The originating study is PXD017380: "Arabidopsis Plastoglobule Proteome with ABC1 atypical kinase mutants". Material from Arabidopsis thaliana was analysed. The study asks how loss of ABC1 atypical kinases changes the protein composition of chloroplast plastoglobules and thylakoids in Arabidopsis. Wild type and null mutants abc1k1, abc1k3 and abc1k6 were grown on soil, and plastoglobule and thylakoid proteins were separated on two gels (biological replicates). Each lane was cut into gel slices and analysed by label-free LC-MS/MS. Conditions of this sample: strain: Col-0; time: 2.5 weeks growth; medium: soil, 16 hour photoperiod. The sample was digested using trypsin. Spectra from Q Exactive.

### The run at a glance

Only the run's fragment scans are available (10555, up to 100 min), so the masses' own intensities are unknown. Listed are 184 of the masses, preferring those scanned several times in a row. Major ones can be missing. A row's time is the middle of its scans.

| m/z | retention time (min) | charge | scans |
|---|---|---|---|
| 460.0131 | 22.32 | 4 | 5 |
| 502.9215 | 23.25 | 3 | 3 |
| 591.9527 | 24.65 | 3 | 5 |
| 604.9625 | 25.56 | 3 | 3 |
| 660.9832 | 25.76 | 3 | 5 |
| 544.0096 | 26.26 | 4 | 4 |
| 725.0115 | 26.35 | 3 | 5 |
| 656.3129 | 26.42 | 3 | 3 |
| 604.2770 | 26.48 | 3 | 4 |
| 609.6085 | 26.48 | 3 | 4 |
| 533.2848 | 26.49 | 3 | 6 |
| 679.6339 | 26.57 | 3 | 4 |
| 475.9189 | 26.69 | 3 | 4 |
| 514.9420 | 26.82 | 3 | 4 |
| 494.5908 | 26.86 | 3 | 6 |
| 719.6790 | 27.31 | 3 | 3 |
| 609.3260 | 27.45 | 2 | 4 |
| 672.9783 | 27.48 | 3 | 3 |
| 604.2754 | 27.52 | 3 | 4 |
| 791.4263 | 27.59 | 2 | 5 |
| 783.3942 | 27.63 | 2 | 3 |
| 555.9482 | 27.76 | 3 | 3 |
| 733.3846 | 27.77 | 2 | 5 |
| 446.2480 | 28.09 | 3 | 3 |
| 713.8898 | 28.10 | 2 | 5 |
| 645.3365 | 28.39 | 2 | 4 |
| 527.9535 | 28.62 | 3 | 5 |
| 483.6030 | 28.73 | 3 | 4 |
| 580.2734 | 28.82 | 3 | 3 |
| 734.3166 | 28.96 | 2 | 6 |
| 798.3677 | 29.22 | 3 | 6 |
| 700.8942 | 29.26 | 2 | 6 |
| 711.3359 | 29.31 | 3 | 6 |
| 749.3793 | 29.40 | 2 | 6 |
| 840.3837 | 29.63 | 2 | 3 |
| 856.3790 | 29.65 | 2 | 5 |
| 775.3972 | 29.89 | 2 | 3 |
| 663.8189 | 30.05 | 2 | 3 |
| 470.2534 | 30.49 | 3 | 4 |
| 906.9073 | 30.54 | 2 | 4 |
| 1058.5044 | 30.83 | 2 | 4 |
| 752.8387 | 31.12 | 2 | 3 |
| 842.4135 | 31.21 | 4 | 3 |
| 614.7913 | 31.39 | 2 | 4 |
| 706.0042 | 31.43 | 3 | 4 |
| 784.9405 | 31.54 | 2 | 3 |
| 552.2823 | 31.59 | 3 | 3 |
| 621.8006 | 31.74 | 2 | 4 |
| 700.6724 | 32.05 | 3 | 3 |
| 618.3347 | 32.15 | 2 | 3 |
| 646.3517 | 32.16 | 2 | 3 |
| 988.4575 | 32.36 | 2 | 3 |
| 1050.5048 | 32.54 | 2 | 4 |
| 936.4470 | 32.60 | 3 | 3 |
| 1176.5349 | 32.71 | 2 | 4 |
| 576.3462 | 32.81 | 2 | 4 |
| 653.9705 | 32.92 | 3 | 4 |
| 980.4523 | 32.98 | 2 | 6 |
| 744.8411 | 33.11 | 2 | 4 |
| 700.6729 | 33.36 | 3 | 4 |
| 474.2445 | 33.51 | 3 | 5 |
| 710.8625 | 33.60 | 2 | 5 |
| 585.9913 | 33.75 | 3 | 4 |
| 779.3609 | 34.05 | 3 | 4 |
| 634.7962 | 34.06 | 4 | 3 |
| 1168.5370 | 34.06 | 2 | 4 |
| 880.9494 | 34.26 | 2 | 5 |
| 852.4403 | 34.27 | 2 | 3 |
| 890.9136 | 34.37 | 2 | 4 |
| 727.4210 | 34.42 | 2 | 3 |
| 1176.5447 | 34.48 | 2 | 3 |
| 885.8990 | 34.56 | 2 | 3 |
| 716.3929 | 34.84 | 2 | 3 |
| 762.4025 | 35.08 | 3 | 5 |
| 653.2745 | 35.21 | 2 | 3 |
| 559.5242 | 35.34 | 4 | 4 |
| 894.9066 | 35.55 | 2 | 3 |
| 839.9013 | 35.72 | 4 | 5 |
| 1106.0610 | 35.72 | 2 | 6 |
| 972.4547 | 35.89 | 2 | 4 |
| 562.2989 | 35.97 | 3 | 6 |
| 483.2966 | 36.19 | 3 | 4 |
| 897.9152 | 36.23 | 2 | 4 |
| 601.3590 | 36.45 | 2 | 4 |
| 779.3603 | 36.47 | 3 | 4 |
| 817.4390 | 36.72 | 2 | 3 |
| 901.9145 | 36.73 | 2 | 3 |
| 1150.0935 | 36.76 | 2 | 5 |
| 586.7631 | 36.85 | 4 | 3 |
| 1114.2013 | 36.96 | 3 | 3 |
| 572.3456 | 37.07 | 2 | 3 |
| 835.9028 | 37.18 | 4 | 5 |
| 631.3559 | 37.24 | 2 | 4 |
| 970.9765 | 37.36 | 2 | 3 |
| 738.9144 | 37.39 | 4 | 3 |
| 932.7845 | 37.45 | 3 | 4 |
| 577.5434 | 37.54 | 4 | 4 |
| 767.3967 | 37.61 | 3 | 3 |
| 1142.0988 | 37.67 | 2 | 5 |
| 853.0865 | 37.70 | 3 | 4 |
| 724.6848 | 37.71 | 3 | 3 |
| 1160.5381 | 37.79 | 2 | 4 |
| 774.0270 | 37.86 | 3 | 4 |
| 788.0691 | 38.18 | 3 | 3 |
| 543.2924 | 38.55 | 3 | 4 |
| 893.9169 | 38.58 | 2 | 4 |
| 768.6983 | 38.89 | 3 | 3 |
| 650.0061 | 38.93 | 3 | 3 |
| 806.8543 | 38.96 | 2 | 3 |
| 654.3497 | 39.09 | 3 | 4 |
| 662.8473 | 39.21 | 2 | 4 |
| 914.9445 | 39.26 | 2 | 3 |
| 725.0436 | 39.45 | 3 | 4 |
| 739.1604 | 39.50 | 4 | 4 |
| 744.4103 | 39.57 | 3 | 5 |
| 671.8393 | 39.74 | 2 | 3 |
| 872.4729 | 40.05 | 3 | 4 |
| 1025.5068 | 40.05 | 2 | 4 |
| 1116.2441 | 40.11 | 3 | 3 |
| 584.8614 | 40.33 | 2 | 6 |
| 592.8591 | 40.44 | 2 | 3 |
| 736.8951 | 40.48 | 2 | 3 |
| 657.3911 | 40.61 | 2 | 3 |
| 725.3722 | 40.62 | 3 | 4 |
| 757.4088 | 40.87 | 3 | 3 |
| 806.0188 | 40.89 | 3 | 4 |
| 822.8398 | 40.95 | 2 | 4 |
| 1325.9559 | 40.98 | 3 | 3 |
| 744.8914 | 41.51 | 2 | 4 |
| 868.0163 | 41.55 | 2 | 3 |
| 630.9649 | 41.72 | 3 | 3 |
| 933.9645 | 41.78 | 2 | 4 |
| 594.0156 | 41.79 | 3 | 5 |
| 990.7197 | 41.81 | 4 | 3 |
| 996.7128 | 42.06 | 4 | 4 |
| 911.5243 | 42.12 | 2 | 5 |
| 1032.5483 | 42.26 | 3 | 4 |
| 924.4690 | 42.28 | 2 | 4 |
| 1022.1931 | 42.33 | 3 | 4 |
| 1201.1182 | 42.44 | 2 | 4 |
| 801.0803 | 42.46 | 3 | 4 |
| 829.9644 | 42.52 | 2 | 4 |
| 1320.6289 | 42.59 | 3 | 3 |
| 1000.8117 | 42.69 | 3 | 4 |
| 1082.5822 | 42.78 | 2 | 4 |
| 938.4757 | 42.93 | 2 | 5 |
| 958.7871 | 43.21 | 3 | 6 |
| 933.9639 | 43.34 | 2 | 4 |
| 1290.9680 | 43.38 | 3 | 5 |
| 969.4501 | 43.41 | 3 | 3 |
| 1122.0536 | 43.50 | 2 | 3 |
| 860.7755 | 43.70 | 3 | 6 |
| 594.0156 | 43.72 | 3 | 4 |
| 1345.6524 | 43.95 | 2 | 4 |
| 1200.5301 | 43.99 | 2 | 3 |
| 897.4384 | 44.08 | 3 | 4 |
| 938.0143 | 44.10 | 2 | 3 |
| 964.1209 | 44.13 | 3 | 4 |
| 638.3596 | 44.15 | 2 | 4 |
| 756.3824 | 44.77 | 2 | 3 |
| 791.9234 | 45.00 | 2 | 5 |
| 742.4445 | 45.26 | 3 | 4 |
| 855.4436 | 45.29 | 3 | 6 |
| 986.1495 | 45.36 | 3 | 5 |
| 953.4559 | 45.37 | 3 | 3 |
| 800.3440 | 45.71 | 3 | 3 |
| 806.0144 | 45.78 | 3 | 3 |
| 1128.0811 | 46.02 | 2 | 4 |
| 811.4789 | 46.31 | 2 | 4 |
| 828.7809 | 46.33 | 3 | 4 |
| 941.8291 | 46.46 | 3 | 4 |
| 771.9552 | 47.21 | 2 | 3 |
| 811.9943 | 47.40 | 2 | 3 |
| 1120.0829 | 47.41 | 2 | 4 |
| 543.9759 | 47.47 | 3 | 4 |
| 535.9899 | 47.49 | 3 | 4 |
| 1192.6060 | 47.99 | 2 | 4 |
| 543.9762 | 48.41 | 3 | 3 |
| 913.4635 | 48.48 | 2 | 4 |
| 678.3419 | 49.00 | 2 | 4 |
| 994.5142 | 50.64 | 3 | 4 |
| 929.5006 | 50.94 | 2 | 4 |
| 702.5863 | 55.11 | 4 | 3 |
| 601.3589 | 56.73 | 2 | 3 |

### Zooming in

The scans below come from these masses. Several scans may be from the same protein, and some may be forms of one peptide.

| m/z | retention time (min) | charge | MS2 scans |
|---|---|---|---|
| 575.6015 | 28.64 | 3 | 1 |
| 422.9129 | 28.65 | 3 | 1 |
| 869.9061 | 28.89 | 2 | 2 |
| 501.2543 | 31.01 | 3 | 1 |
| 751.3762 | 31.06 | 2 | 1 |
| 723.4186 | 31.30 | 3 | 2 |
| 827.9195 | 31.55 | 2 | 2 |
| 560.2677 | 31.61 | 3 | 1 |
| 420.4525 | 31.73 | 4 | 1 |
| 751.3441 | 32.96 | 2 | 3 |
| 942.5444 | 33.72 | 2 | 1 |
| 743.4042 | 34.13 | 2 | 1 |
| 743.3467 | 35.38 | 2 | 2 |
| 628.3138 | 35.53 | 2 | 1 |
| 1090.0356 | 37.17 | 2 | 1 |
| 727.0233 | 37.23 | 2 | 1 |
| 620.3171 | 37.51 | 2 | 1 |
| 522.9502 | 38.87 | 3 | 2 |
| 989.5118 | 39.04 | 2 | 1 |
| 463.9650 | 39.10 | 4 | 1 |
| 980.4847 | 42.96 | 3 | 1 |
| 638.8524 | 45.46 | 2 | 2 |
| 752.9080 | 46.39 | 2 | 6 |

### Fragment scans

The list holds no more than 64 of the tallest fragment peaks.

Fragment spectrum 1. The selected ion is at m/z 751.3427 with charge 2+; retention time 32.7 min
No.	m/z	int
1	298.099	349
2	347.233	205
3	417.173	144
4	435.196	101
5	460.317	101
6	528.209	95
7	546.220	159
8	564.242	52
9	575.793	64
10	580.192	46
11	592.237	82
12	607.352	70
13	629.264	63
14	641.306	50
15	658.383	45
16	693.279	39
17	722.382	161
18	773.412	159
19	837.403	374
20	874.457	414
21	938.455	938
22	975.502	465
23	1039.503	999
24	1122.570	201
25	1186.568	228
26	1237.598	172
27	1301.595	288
ID: EADFTTDDM[Oxidation]ILSK [confident, 99%]
Protein: Chloroplast stem-loop binding protein of 41 kDa b, chloroplastic (CSP41B, Q9SA52)
Matched peaks: 347.233 -> y3, 460.317 -> y4, 607.352 -> y5, 722.382 -> y6, 837.403 -> y7, 938.455 -> y8, 1039.503 -> y9, 1186.568 -> y10, 1301.595 -> y11, 564.242 -> b5, 658.383 -> y6-CH4SO, 773.412 -> y7-CH4SO, 874.457 -> y8-CH4SO, 975.502 -> y9-CH4SO, 1122.570 -> y10-CH4SO, 1237.598 -> y11-CH4SO, 298.099 -> b3-H2O, 546.220 -> b5-H2O

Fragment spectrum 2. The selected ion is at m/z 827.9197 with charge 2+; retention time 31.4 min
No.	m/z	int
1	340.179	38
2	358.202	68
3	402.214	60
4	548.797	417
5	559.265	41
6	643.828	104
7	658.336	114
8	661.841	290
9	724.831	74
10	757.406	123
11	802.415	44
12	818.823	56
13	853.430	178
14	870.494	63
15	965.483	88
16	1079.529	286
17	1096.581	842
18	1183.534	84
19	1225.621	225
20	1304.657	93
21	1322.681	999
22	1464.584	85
ID: AGGFPEPEIVHYNPK [confident, 99%]
Protein: Chloroplast stem-loop binding protein of 41 kDa b, chloroplastic (CSP41B, Q9SA52)
Matched peaks: 358.202 -> y3, 658.336 -> y5, 757.406 -> y6, 870.494 -> y7, 1096.581 -> y9, 548.797 -> y9^2, 1225.621 -> y10, 1322.681 -> y11, 661.841 -> y11^2, 559.265 -> b6, 1304.657 -> y11-H2O

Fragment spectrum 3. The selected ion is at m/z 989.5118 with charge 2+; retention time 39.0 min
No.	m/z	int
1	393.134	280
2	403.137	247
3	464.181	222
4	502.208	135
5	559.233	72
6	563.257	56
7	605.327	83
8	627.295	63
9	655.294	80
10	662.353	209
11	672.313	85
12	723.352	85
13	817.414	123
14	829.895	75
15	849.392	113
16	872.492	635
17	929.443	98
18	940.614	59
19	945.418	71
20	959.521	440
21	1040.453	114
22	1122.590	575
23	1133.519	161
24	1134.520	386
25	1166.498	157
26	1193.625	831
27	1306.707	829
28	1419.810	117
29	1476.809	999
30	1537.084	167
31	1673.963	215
ID: NC[Propionamide]NVGLLAYSPLGGGSLSGK [likely, 70%]
Protein: F19P19.12 protein (F19P19.12, P93818), if the peptide is right
Matched peaks: 605.327 -> y7, 662.353 -> y8, 872.492 -> y10, 959.521 -> y11, 1122.590 -> y12, 1193.625 -> y13, 1306.707 -> y14, 1419.810 -> y15, 1476.809 -> y16, 403.137 -> b3, 502.208 -> b4, 559.233 -> b5, 672.313 -> b6, 655.294 -> b6-NH3

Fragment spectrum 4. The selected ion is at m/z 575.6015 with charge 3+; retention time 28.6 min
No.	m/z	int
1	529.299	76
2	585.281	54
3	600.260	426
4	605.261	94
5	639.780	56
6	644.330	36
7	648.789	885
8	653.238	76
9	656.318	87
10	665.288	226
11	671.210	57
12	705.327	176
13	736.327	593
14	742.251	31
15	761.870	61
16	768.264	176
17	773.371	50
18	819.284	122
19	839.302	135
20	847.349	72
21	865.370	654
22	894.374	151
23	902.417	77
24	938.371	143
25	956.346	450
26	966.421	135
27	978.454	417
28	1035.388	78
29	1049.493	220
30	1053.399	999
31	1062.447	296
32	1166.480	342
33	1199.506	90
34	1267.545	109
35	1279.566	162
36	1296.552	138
ID: SDILPHC[Carbamidomethyl]EEDAVDPK [confident, 99%]
Protein: Chloroplast stem-loop binding protein of 41 kDa b, chloroplastic (CSP41B, Q9SA52)
Matched peaks: 529.299 -> y5, 644.330 -> y6, 773.371 -> y7, 902.417 -> y8, 1062.447 -> y9, 1199.506 -> y10, 600.260 -> y10^2, 1296.552 -> y11, 648.789 -> y11^2, 705.327 -> y12^2, 761.870 -> y13^2, 1267.545 -> b11, 639.780 -> y11-H2O^2, 653.238 -> int(PHC[Carbamidomethyl]EE), 768.264 -> int(PHC[Carbamidomethyl]EED)

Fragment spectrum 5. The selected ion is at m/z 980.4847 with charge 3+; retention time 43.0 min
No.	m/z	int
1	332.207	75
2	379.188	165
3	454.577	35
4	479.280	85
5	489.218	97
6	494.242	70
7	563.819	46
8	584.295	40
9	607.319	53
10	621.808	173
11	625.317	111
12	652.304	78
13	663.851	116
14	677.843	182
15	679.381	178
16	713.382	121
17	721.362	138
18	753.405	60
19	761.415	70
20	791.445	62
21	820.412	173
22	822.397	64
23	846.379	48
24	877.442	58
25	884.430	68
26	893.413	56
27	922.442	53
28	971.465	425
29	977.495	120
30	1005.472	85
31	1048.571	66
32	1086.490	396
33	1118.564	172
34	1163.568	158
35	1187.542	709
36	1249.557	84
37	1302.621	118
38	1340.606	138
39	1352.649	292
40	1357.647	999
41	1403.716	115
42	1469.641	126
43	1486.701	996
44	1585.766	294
ID: HVLGW[Dioxidation]KPEFDLVEGLTDSYNLDFGR [probable, 85%]
Protein: Chloroplast stem-loop binding protein of 41 kDa b, chloroplastic (CSP41B, Q9SA52)
Matched peaks: 494.242 -> y4, 607.319 -> y5, 721.362 -> y6, 884.430 -> y7, 971.465 -> y8, 1086.490 -> y9, 1187.542 -> y10, 1357.647 -> y12, 1486.701 -> y13, 1585.766 -> y14, 625.317 -> b5, 753.405 -> b6, 677.843 -> b11^2, 820.412 -> b14^2, 1340.606 -> y12-NH3, 1469.641 -> y13-NH3, 332.207 -> b3-H2O

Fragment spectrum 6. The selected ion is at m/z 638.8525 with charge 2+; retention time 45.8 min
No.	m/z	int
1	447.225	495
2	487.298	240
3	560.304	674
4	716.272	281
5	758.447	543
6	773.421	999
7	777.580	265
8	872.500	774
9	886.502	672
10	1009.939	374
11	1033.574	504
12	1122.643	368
ID: ATAFLNVLGNEK [probable, 90%]
Protein: Chloroplast stem-loop binding protein of 41 kDa b, chloroplastic (CSP41B, Q9SA52)
Matched peaks: 447.225 -> y4, 560.304 -> y5, 773.421 -> y7, 886.502 -> y8, 1033.574 -> y9

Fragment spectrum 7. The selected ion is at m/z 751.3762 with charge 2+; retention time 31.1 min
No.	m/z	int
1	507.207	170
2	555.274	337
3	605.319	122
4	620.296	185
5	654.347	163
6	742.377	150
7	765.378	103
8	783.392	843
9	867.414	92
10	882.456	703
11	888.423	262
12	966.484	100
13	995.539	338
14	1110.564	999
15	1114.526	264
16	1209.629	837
ID: YEVDLVEVC[Propionamide]HPK [likely, 70%]
Protein: F19P19.12 protein (F19P19.12, P93818), if the peptide is right
Matched peaks: 555.274 -> y4, 654.347 -> y5, 783.392 -> y6, 882.456 -> y7, 995.539 -> y8, 1110.564 -> y9, 1209.629 -> y10, 605.319 -> y10^2, 507.207 -> b4, 620.296 -> b5, 765.378 -> y6-H2O, 742.377 -> prec-H2O^2

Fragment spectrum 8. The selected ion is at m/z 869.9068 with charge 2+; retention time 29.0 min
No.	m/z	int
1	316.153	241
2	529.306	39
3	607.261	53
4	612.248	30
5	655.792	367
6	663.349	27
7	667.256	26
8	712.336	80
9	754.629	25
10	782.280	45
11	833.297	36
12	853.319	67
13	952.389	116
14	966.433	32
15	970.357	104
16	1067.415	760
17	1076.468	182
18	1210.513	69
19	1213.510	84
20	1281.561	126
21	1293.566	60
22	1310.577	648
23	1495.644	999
Relative to scan 4, this peptide measures about 14.02 Da heavier. Shared peaks include that scan's y5. Moved by the same mass, divided by the ion's charge: scan 4's b11 to 1281.561, y9 to 1076.468, y10 to 1213.510, y10^2 to 607.261, y11 to 1310.577.
ID: SDILPHC[Carbamidomethyl]E[Methyl]EDAVDPK [likely, 75%]; alternatively SDILPHC[Carbamidomethyl]EE[Methyl]DAVDPK [unlikely, 5%]; alternatively SDILPHC[Carbamidomethyl]EED[Methyl]AVDPK [unlikely, 5%]
The fragments leave the site open.
Protein: Chloroplast stem-loop binding protein of 41 kDa b, chloroplastic (CSP41B, Q9SA52)
Matched peaks under the best match: 529.306 -> y5, 1076.468 -> y9, 1213.510 -> y10, 607.261 -> y10^2, 1310.577 -> y11, 655.792 -> y11^2, 712.336 -> y12^2, 316.153 -> b3, 663.349 -> b6, 966.433 -> b8, 1210.513 -> b10, 1281.561 -> b11, 1495.644 -> b13, 1293.566 -> y11-NH3, 667.256 -> int(PHC[Carbamidomethyl]E[Methyl]E), 782.280 -> int(PHC[Carbamidomethyl]E[Methyl]ED)

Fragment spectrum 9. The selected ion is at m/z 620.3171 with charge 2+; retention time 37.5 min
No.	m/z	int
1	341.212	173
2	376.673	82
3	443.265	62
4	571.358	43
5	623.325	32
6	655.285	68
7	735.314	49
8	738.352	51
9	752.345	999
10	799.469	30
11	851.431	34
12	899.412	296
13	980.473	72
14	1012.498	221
ID: LNLFPGYMER [probable, 90%]
Protein: F19P19.12 protein (F19P19.12, P93818)
Matched peaks: 655.285 -> y5, 752.345 -> y6, 376.673 -> y6^2, 899.412 -> y7, 1012.498 -> y8, 341.212 -> b3, 735.314 -> y6-NH3

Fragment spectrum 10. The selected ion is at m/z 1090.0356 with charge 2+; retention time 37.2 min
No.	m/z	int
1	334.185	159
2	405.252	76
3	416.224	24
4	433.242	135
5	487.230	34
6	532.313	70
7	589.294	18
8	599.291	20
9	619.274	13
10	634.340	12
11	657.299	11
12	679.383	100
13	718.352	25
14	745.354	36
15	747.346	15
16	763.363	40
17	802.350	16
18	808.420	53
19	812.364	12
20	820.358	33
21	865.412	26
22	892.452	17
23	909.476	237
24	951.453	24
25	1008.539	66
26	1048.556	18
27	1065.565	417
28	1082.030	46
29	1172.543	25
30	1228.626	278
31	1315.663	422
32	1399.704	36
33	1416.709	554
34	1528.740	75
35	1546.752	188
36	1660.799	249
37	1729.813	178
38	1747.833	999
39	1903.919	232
ID: YIGVSNETSYGVTEFVNTAK [confident, 99%]
Protein: F19P19.12 protein (F19P19.12, P93818)
Matched peaks: 532.313 -> y5, 679.383 -> y6, 808.420 -> y7, 909.476 -> y8, 1008.539 -> y9, 1065.565 -> y10, 1228.626 -> y11, 1315.663 -> y12, 1416.709 -> y13, 334.185 -> b3, 433.242 -> b4, 763.363 -> b7, 951.453 -> b9, 416.224 -> y4-NH3, 892.452 -> y8-NH3, 1399.704 -> y13-NH3, 1528.740 -> y14-NH3, 865.412 -> y16-NH3^2, 745.354 -> b7-H2O, 1729.813 -> b16-NH3, 405.252 -> a4

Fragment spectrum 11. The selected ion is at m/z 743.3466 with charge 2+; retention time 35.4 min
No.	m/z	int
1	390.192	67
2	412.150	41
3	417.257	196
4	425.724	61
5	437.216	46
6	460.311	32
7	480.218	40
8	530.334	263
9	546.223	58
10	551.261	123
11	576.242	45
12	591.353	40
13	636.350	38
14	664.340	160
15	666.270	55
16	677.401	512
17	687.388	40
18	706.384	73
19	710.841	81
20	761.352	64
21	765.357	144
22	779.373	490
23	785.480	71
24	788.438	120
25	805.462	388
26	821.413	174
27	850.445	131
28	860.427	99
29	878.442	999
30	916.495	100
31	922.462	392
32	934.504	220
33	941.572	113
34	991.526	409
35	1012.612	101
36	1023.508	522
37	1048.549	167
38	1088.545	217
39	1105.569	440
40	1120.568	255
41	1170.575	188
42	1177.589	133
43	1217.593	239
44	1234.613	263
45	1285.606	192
Relative to scan 1, the neutral mass is about 15.99 Da lighter. Shared peaks include scan 1's y4. Shifted by that mass: that scan's y5 to 591.353, y6 to 706.384, y7 to 821.413, y8 to 922.462, y9 to 1023.508.
ID: EADFTTDDMILSK [confident, 99%]
Protein: Chloroplast stem-loop binding protein of 41 kDa b, chloroplastic (CSP41B, Q9SA52)
Matched peaks: 460.311 -> y4, 591.353 -> y5, 706.384 -> y6, 821.413 -> y7, 922.462 -> y8, 1023.508 -> y9, 1170.575 -> y10, 1285.606 -> y11, 546.223 -> b5-H2O

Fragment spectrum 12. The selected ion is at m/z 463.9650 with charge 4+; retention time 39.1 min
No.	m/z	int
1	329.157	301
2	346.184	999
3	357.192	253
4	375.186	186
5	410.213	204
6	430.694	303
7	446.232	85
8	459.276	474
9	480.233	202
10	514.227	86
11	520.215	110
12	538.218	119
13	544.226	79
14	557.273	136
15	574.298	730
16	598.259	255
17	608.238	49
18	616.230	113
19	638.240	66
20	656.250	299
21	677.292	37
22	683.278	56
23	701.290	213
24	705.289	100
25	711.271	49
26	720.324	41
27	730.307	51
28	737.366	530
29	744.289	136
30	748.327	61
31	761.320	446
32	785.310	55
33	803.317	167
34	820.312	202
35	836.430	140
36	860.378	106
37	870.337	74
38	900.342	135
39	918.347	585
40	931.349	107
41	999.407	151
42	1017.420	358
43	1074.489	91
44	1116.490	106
ID: SSLSAEGFDVVYDINGR and an aluminium ion in place of three protons (+23.958 Da), position not fixed by the fragments [probable, 90%]
Protein: Chloroplast stem-loop binding protein of 41 kDa b, chloroplastic (CSP41B, Q9SA52)
Matched peaks: 346.184 -> y3, 459.276 -> y4, 574.298 -> y5, 737.366 -> y6, 836.430 -> y7, 375.186 -> b4, 446.232 -> b5, 656.250 -> b7, 803.317 -> b8, 918.347 -> b9, 1017.420 -> b10, 1116.490 -> b11, 329.157 -> y3-NH3, 557.273 -> y5-NH3, 720.324 -> y6-NH3, 410.213 -> y7-NH3^2, 638.240 -> b7-H2O, 785.310 -> b8-H2O, 900.342 -> b9-H2O, 999.407 -> b10-H2O

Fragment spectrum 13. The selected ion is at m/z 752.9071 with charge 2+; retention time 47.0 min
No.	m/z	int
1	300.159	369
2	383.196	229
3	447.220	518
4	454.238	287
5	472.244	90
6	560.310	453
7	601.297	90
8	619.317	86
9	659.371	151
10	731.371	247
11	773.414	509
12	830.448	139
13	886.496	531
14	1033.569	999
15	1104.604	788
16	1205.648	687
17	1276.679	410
Compared with scan 6, the neutral mass is about 228.11 Da heavier. The peaks in common include that scan's y4, y5, y7, y8 and y9.
ID: DLATAFLNVLGNEK [confident, 99%]
Protein: Chloroplast stem-loop binding protein of 41 kDa b, chloroplastic (CSP41B, Q9SA52)
Matched peaks: 447.220 -> y4, 560.310 -> y5, 659.371 -> y6, 773.414 -> y7, 886.496 -> y8, 1033.569 -> y9, 1104.604 -> y10, 1205.648 -> y11, 1276.679 -> y12, 300.159 -> b3, 472.244 -> b5, 619.317 -> b6, 383.196 -> b4-H2O, 454.238 -> b5-H2O, 601.297 -> b6-H2O

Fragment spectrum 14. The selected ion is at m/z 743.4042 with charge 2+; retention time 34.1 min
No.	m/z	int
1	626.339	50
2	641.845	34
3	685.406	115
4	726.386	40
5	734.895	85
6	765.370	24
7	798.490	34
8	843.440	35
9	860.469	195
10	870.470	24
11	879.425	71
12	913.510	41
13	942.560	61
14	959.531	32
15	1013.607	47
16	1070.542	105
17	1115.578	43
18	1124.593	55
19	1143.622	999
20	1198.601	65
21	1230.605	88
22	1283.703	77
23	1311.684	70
ID: WRPSVPFAEQLR [confident, 99%]
Protein: F19P19.12 protein (F19P19.12, P93818)
Matched peaks: 860.469 -> y7, 959.531 -> y8, 1143.622 -> y10, 626.339 -> b5, 870.470 -> b7, 1070.542 -> b9, 1198.601 -> b10, 1311.684 -> b11, 843.440 -> y7-NH3, 641.845 -> y11-NH3^2, 734.895 -> prec-NH3^2

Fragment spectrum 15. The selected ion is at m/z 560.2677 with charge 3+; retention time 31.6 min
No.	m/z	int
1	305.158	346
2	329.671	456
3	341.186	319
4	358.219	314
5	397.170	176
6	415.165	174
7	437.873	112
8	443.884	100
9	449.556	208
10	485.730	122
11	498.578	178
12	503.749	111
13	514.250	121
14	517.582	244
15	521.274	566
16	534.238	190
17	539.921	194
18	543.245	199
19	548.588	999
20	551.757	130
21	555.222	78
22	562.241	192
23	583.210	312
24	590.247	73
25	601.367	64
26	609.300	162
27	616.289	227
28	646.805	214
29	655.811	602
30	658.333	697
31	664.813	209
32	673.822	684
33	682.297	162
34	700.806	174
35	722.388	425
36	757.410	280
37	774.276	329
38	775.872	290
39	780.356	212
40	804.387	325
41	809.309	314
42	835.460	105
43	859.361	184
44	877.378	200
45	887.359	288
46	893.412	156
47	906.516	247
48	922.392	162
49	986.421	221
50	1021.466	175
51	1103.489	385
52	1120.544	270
Against scan 2, the neutral mass is about 23.96 Da heavier. The peaks in common include scan 2's y5 and y6. Moved by the same mass, divided by the ion's charge: that scan's y9 to 1120.544, y11^2 to 673.822.
ID: AGGFPEPEIVHYNPK and an aluminium ion in place of three protons (+23.958 Da), position not fixed by the fragments [probable, 90%]
Protein: Chloroplast stem-loop binding protein of 41 kDa b, chloroplastic (CSP41B, Q9SA52)
Matched peaks: 521.274 -> y4, 658.333 -> y5, 329.671 -> y5^2, 757.410 -> y6, 1120.544 -> y9, 673.822 -> y11^2, 498.578 -> y12^3, 775.872 -> y13^2, 517.582 -> y13^3, 804.387 -> y14^2, 809.309 -> b8, 922.392 -> b9, 1021.466 -> b10, 341.186 -> y3-NH3, 616.289 -> y10-H2O^2, 664.813 -> y11-H2O^2, 590.247 -> int(PEPE[Cation:Al]I)

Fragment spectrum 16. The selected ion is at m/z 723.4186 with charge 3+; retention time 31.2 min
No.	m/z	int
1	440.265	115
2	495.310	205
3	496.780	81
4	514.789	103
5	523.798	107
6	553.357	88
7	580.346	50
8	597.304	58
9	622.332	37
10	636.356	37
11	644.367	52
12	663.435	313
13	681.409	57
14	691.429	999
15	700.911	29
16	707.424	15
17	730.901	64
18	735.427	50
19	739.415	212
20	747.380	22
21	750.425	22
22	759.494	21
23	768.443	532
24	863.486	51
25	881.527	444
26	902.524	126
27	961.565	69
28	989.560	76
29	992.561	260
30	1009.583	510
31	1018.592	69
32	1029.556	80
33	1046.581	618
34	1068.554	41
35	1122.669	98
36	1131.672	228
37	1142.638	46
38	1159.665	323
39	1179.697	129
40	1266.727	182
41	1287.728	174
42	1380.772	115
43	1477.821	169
ID: AGRPIPVPNSGIQISQLGHVK [confident, 99%]
Protein: Chloroplast stem-loop binding protein of 41 kDa b, chloroplastic (CSP41B, Q9SA52)
Matched peaks: 440.265 -> y4, 681.409 -> y6, 768.443 -> y7, 881.527 -> y8, 1009.583 -> y9, 1122.669 -> y10, 1179.697 -> y11, 1266.727 -> y12, 1380.772 -> y13, 1477.821 -> y14, 739.415 -> y14^2, 495.310 -> b5, 691.429 -> b7, 902.524 -> b9, 989.560 -> b10, 1046.581 -> b11, 523.798 -> b11^2, 1159.665 -> b12, 1287.728 -> b13, 644.367 -> b13^2, 700.911 -> b14^2, 750.425 -> y7-H2O, 992.561 -> y9-NH3, 496.780 -> y9-NH3^2, 730.901 -> y14-NH3^2, 1029.556 -> b11-NH3, 514.789 -> b11-H2O^2, 1142.638 -> b12-NH3, 735.427 -> b15-H2O^2, 663.435 -> a7, 961.565 -> a10, 1018.592 -> a11, 1131.672 -> a12, 597.304 -> int(PNSGIQ)

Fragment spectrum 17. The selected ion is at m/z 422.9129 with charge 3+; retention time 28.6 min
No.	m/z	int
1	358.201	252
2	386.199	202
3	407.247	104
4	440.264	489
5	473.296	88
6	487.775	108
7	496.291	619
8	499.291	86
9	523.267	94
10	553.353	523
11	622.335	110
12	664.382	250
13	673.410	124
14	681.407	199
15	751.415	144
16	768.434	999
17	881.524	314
Against scan 16, the neutral mass is about 901.52 Da lighter. Recurring here: scan 16's y4, y6, y7 and y8.
ID: SGIQISQLGHVK [probable, 90%]
Protein: Chloroplast stem-loop binding protein of 41 kDa b, chloroplastic (CSP41B, Q9SA52)
Matched peaks: 440.264 -> y4, 553.353 -> y5, 681.407 -> y6, 768.434 -> y7, 881.524 -> y8, 386.199 -> b4, 499.291 -> b5, 664.382 -> y6-NH3, 751.415 -> y7-NH3, 496.291 -> y9-H2O^2

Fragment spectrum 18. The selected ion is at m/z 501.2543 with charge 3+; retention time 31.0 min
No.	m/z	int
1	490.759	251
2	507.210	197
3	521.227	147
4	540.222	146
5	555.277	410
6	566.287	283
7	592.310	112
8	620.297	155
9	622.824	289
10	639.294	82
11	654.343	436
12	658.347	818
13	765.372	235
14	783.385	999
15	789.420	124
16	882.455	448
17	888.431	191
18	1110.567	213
ID: YEVDLVEVC[Propionamide]HPK [likely, 65%]
Protein: F19P19.12 protein (F19P19.12, P93818), if the peptide is right
Matched peaks: 555.277 -> y4, 654.343 -> y5, 783.385 -> y6, 882.455 -> y7, 1110.567 -> y9, 507.210 -> b4, 620.297 -> b5, 765.372 -> y6-H2O

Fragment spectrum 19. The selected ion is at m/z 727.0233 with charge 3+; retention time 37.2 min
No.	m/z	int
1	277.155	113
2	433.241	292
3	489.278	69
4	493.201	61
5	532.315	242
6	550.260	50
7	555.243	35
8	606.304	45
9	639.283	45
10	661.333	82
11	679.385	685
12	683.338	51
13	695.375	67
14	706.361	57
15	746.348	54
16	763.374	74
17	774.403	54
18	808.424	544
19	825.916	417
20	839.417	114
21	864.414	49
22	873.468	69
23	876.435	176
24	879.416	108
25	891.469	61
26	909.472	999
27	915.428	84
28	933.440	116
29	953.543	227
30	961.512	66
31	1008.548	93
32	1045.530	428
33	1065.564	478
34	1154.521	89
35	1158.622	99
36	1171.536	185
The same neutral mass as scan 10, in a different charge state and at about the same time. Shared peaks include that scan's b4, b7, y5, y6, y7, y8, y9 and y10.
ID: YIGVSNETSYGVTEFVNTAK [probable, 90%]
Protein: F19P19.12 protein (F19P19.12, P93818)
Matched peaks: 532.315 -> y5, 679.385 -> y6, 808.424 -> y7, 909.472 -> y8, 1008.548 -> y9, 1065.564 -> y10, 277.155 -> b2, 433.241 -> b4, 763.374 -> b7, 864.414 -> b8, 1171.536 -> b11, 891.469 -> y8-H2O, 606.304 -> y11-NH3^2, 746.348 -> b7-NH3, 933.440 -> b9-H2O, 1154.521 -> b11-NH3

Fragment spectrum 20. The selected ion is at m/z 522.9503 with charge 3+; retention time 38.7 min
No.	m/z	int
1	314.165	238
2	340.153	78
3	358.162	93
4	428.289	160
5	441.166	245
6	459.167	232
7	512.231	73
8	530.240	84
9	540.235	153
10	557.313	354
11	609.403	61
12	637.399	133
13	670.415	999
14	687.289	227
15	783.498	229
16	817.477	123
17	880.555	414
ID: EAEEVEPILEALPK [probable, 90%]
Protein: Chloroplast stem-loop binding protein of 41 kDa b, chloroplastic (CSP41B, Q9SA52)
Matched peaks: 428.289 -> y4, 670.415 -> y6, 783.498 -> y7, 880.555 -> y8, 459.167 -> b4, 687.289 -> b6, 441.166 -> b4-H2O, 540.235 -> b5-H2O, 340.153 -> int(EEV-H2O), 358.162 -> int(EEV), 637.399 -> int(PILEAL)

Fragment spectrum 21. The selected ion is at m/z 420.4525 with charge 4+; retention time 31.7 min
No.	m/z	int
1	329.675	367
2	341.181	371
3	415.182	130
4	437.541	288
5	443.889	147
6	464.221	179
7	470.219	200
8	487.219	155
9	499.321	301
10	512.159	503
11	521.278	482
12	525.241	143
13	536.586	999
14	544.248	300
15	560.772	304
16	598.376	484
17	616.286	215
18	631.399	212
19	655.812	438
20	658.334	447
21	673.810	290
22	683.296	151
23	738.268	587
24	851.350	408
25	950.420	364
ID: AGGFPEPEIVHYNPK and an aluminium ion in place of three protons (+23.958 Da), position not fixed by the fragments [possible, 40%]
Protein: Chloroplast stem-loop binding protein of 41 kDa b, chloroplastic (CSP41B, Q9SA52), if the peptide is right
Matched peaks: 521.278 -> y4, 658.334 -> y5, 329.675 -> y5^2, 560.772 -> y9^2, 673.810 -> y11^2, 536.586 -> y14^3, 341.181 -> y3-NH3, 616.286 -> y10-H2O^2

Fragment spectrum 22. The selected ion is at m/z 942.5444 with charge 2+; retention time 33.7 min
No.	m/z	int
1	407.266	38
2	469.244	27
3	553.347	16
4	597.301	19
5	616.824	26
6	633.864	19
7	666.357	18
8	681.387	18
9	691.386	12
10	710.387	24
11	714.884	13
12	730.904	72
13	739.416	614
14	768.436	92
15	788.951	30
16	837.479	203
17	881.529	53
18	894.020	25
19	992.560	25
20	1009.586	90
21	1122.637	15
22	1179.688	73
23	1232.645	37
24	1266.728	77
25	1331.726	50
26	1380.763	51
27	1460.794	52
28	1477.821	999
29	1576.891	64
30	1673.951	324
Against scan 16, the neutral mass is about 284.16 Da lighter. Recurring here: that scan's y7, y8, y9, y11, y12, y13, y14 and y14^2. Moved by the same mass: scan 16's b7 to 407.266 (b4 here).
ID: PIPVPNSGIQISQLGHVK [confident, 99%]
Protein: Chloroplast stem-loop binding protein of 41 kDa b, chloroplastic (CSP41B, Q9SA52)
Matched peaks: 553.347 -> y5, 768.436 -> y7, 881.529 -> y8, 1009.586 -> y9, 1179.688 -> y11, 1266.728 -> y12, 633.864 -> y12^2, 1380.763 -> y13, 1477.821 -> y14, 739.416 -> y14^2, 1576.891 -> y15, 788.951 -> y15^2, 1673.951 -> y16, 837.479 -> y16^2, 894.020 -> y17^2, 407.266 -> b4, 1331.726 -> b13, 992.560 -> y9-NH3, 1460.794 -> y14-NH3, 730.904 -> y14-NH3^2, 469.244 -> int(PNSGI), 597.301 -> int(PNSGIQ)

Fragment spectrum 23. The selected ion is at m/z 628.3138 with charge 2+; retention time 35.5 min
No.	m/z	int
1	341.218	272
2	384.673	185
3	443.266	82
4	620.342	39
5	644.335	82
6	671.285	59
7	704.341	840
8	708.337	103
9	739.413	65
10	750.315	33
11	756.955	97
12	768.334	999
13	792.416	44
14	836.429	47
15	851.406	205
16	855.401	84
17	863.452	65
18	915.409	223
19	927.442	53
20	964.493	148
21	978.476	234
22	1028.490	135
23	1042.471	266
Relative to scan 9, this peptide measures about 15.99 Da heavier. Recurring here: that scan's b3. Shifted by that mass, divided by the ion's charge: scan 9's y5 to 671.285, y6 to 768.334, y6^2 to 384.673, y7 to 915.409, y8 to 1028.490.
ID: LNLFPGYM[Oxidation]ER [probable, 90%]
Protein: F19P19.12 protein (F19P19.12, P93818)
Matched peaks: 671.285 -> y5, 768.334 -> y6, 384.673 -> y6^2, 915.409 -> y7, 1028.490 -> y8, 341.218 -> b3, 704.341 -> y6-CH4SO, 750.315 -> y6-H2O, 851.406 -> y7-CH4SO, 964.493 -> y8-CH4SO

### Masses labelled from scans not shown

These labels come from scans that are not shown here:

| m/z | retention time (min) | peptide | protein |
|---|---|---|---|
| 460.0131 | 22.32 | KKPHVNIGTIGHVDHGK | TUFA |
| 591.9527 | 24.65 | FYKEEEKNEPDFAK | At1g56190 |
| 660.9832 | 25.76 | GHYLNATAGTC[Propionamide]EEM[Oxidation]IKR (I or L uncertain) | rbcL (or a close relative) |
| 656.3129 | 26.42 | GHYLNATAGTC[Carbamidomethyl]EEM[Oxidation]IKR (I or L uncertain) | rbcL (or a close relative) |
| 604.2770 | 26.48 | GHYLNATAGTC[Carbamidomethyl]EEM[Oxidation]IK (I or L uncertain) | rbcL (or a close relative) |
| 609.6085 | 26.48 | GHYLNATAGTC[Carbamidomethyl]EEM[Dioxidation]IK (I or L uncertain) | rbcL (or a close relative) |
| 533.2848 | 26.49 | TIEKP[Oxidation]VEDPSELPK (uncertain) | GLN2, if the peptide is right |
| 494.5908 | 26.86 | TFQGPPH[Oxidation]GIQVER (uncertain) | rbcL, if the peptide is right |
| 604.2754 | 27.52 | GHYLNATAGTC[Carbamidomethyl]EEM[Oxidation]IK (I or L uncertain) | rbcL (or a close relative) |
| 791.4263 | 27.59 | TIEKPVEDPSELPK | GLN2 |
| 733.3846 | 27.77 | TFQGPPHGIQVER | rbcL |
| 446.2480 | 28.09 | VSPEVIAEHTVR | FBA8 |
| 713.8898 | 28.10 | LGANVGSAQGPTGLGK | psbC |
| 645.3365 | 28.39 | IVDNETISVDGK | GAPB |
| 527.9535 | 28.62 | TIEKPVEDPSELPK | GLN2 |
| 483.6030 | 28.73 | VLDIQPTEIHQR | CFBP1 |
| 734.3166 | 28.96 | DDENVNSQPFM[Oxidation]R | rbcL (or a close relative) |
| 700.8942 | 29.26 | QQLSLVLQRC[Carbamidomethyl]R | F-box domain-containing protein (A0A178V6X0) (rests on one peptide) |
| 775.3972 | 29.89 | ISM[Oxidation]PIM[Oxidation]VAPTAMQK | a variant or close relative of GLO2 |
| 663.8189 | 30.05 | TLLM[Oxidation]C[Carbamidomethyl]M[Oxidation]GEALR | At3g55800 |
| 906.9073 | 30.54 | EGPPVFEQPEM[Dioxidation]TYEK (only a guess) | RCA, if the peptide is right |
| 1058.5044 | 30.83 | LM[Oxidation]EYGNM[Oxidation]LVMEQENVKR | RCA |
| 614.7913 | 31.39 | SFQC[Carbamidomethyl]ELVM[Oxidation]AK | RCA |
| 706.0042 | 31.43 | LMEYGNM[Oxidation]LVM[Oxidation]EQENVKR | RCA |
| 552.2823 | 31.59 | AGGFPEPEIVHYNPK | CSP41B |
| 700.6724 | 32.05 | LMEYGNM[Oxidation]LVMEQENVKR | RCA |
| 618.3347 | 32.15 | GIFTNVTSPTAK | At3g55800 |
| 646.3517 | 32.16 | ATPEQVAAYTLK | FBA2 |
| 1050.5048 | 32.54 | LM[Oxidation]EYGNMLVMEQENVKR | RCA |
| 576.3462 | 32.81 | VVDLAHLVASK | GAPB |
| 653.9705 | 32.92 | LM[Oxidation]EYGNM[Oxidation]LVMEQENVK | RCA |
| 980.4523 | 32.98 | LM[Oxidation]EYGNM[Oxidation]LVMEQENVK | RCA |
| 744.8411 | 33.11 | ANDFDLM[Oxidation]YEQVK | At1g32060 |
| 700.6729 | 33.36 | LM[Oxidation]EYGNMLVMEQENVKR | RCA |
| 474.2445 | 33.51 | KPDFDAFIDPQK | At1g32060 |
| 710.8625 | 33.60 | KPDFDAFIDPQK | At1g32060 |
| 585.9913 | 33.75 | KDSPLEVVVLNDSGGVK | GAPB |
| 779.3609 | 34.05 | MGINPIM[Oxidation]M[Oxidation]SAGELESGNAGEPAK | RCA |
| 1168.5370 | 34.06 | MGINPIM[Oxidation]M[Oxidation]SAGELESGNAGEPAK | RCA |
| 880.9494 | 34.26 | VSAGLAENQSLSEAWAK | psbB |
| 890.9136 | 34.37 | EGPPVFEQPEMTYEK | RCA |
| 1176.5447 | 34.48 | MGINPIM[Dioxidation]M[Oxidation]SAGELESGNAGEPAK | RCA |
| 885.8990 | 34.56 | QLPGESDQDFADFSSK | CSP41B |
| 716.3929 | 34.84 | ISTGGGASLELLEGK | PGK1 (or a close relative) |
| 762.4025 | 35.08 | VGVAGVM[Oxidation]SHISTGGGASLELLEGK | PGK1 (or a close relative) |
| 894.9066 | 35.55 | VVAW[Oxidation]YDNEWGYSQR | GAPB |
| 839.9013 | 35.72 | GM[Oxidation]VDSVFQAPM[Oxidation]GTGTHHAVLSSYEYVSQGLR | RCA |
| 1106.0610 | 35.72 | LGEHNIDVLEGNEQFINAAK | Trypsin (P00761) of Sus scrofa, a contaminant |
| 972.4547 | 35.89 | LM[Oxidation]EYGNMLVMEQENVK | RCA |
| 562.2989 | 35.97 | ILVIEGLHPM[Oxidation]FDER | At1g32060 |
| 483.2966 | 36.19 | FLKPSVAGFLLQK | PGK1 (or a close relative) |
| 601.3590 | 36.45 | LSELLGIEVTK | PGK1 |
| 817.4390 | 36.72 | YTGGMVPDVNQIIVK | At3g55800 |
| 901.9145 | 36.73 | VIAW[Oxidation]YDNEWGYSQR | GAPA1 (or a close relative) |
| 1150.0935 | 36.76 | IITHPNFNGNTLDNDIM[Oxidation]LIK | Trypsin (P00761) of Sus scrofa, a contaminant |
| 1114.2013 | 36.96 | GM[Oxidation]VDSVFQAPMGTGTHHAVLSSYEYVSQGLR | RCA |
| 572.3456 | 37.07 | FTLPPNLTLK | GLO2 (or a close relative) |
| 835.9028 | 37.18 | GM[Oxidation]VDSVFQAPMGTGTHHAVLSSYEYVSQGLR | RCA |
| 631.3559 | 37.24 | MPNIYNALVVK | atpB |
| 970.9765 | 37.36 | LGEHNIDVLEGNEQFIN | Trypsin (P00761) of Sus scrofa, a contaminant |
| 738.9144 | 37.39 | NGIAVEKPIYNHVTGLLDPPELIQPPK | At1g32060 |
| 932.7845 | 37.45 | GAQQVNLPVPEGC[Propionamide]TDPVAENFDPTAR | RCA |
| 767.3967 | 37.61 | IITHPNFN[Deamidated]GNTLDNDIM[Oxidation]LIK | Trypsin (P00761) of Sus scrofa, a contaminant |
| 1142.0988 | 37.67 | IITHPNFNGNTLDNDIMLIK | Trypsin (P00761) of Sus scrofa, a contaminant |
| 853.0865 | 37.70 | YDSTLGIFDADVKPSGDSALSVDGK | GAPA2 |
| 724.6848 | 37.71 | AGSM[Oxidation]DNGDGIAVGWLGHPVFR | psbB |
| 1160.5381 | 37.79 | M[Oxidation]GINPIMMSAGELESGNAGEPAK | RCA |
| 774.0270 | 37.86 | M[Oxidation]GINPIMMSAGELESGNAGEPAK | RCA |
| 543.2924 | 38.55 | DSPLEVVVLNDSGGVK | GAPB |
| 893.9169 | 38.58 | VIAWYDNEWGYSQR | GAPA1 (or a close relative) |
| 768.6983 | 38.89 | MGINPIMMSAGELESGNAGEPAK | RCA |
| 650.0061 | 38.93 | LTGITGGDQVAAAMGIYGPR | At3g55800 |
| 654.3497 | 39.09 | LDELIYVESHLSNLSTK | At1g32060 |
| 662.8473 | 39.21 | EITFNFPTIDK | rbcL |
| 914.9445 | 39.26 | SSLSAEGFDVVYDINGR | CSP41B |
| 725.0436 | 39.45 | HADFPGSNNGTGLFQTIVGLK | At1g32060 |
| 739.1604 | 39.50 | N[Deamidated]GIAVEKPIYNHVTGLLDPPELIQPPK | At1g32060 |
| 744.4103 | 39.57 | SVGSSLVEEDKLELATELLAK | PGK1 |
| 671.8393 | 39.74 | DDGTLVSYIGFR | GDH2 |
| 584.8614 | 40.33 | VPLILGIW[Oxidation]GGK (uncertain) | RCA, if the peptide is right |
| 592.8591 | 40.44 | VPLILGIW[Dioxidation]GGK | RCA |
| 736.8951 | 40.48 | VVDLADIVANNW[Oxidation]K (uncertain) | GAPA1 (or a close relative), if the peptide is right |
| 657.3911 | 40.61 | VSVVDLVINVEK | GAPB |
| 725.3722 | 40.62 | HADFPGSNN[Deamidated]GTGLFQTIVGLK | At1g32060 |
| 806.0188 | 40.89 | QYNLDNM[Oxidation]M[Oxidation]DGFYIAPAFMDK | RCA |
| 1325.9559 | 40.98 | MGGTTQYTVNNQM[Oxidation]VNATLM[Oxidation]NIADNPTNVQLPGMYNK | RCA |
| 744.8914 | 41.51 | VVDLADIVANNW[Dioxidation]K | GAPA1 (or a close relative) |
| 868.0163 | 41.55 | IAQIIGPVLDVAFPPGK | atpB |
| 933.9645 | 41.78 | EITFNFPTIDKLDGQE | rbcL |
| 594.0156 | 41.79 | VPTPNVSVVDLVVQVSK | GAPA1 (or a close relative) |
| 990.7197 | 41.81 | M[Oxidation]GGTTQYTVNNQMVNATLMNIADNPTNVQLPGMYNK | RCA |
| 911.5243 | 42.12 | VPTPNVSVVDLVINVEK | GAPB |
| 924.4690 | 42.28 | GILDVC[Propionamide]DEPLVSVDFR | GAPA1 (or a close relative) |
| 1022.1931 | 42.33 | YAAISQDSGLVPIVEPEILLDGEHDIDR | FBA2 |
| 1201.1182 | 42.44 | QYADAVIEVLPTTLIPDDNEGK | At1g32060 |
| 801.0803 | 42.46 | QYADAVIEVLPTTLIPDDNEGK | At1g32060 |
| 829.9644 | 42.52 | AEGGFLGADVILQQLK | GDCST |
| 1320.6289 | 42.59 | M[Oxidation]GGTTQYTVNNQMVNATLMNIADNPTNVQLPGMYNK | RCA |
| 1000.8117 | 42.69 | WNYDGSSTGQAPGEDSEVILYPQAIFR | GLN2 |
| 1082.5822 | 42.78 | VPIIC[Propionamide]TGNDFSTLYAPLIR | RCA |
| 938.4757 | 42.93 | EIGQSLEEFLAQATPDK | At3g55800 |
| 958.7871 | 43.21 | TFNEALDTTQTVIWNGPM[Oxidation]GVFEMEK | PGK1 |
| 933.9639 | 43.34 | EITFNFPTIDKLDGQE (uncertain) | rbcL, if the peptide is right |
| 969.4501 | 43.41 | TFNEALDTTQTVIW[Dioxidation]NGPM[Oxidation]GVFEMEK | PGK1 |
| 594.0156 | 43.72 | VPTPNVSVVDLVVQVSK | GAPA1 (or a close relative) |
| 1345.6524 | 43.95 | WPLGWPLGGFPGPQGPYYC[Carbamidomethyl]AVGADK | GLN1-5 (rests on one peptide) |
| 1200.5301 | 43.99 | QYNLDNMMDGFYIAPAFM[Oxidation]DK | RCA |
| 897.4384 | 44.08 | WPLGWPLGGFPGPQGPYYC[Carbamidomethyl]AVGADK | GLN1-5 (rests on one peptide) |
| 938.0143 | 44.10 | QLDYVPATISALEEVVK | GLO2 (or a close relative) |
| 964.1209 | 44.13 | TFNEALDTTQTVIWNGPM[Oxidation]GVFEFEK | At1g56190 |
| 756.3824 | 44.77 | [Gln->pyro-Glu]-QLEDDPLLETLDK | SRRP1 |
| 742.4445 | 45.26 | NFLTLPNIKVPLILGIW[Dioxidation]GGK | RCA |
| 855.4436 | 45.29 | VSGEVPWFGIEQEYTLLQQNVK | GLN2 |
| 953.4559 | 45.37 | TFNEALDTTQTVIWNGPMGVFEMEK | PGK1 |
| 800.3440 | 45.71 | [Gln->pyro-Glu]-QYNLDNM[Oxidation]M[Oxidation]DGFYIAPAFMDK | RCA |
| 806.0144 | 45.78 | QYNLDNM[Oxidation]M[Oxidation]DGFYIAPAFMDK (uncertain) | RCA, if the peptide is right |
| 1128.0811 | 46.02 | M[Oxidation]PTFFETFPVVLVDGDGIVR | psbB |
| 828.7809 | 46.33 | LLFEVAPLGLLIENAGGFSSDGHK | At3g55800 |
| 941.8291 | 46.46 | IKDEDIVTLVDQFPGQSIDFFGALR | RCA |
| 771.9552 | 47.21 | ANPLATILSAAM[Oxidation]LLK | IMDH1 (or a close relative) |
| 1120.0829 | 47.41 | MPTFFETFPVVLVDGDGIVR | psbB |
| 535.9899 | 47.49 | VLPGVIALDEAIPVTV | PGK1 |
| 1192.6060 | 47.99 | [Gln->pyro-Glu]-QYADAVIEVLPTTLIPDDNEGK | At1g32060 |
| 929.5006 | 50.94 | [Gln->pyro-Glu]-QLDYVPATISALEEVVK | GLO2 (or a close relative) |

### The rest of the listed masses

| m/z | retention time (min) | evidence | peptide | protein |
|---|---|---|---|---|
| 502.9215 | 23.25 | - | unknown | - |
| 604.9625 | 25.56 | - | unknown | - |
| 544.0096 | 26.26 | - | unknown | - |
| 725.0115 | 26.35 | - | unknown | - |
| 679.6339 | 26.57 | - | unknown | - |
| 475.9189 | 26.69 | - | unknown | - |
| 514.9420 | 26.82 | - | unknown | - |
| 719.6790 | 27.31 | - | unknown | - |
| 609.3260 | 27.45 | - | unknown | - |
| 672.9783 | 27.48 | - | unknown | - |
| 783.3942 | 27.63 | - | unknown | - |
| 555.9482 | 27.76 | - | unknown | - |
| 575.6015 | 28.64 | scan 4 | SDILPHC[Carbamidomethyl]EEDAVDPK | CSP41B |
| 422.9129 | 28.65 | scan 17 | SGIQISQLGHVK | CSP41B |
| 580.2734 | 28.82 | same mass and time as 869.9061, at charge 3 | SDILPHC[Carbamidomethyl]E[Methyl]EDAVDPK (site uncertain) | CSP41B |
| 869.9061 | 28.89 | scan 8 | SDILPHC[Carbamidomethyl]E[Methyl]EDAVDPK (site uncertain) | CSP41B |
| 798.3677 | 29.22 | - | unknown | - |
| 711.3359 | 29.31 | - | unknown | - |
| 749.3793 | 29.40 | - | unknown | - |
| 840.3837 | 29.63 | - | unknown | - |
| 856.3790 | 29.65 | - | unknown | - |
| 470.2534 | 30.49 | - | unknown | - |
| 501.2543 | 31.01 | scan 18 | YEVDLVEVC[Propionamide]HPK (uncertain) | F19P19.12, if the peptide is right |
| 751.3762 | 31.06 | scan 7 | YEVDLVEVC[Propionamide]HPK (uncertain) | F19P19.12, if the peptide is right |
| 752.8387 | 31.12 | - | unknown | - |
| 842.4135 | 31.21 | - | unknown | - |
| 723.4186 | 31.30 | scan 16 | AGRPIPVPNSGIQISQLGHVK | CSP41B |
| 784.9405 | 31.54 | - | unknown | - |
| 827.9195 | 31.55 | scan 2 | AGGFPEPEIVHYNPK | CSP41B |
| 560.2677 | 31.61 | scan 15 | AGGFPEPEIVHYNPK + an aluminium ion in place of three protons (+23.958 Da) (site open) | CSP41B |
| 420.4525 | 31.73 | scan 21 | AGGFPEPEIVHYNPK with an aluminium ion in place of three protons (+23.958 Da); the site is not settled (only a guess) | CSP41B, if the peptide is right |
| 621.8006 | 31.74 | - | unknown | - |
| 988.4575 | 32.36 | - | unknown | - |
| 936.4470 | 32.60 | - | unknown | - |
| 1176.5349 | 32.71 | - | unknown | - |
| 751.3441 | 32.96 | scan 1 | EADFTTDDM[Oxidation]ILSK | CSP41B |
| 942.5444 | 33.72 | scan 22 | PIPVPNSGIQISQLGHVK | CSP41B |
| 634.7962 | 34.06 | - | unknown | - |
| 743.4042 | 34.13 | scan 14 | WRPSVPFAEQLR | F19P19.12 |
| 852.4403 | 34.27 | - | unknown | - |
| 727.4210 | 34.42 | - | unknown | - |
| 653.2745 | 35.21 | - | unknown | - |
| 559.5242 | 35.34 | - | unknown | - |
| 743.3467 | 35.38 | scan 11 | EADFTTDDMILSK | CSP41B |
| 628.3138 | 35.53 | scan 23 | LNLFPGYM[Oxidation]ER | F19P19.12 |
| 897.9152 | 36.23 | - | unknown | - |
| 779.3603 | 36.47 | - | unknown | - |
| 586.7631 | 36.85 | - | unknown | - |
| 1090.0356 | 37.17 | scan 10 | YIGVSNETSYGVTEFVNTAK | F19P19.12 |
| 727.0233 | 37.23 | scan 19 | YIGVSNETSYGVTEFVNTAK | F19P19.12 |
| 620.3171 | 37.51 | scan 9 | LNLFPGYMER | F19P19.12 |
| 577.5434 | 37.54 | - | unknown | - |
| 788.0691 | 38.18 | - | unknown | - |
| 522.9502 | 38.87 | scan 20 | EAEEVEPILEALPK | CSP41B |
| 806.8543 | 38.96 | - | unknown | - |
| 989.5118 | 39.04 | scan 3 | NC[Propionamide]NVGLLAYSPLGGGSLSGK (uncertain) | F19P19.12, if the peptide is right |
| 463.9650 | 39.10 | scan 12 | SSLSAEGFDVVYDINGR, carrying an aluminium ion in place of three protons (+23.958 Da) at an undetermined site | CSP41B |
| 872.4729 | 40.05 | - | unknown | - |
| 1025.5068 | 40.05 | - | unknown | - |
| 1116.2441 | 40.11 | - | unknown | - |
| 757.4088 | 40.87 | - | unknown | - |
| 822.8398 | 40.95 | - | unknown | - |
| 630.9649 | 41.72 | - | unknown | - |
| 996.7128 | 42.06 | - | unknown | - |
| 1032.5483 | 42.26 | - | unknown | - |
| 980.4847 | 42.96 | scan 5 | HVLGW[Dioxidation]KPEFDLVEGLTDSYNLDFGR | CSP41B |
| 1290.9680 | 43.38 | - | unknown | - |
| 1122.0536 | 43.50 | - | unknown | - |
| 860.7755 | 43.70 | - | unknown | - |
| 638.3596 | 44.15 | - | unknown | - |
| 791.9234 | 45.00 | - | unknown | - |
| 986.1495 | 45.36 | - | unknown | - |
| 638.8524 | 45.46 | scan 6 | ATAFLNVLGNEK | CSP41B |
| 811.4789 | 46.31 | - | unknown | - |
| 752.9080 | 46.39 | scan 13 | DLATAFLNVLGNEK | CSP41B |
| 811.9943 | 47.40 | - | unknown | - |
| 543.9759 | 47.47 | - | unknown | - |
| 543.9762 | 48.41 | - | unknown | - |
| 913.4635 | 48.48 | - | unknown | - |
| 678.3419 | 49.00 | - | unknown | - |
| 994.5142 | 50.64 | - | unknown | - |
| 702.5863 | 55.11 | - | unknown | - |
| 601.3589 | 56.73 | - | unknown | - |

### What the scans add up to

- Scans 1, 2, 4, 5, 6, 8, 11, 12, 13, 15, 16, 17, 20 and 22: 11 peptides of Chloroplast stem-loop binding protein of 41 kDa b, chloroplastic (CSP41B, Q9SA52). These scans cover residues 124-154, 170-184, 231-265, 291-305, 331-355 and 361-373 of its 378 residues. Scan 21 may belong here too.
- Scans 9, 10, 14, 19 and 23: 3 peptides of F19P19.12 protein (F19P19.12, P93818). These scans cover residues 248-259, 272-291 and 358-367 of its 453 residues. Scans 3, 7 and 18 may belong here too.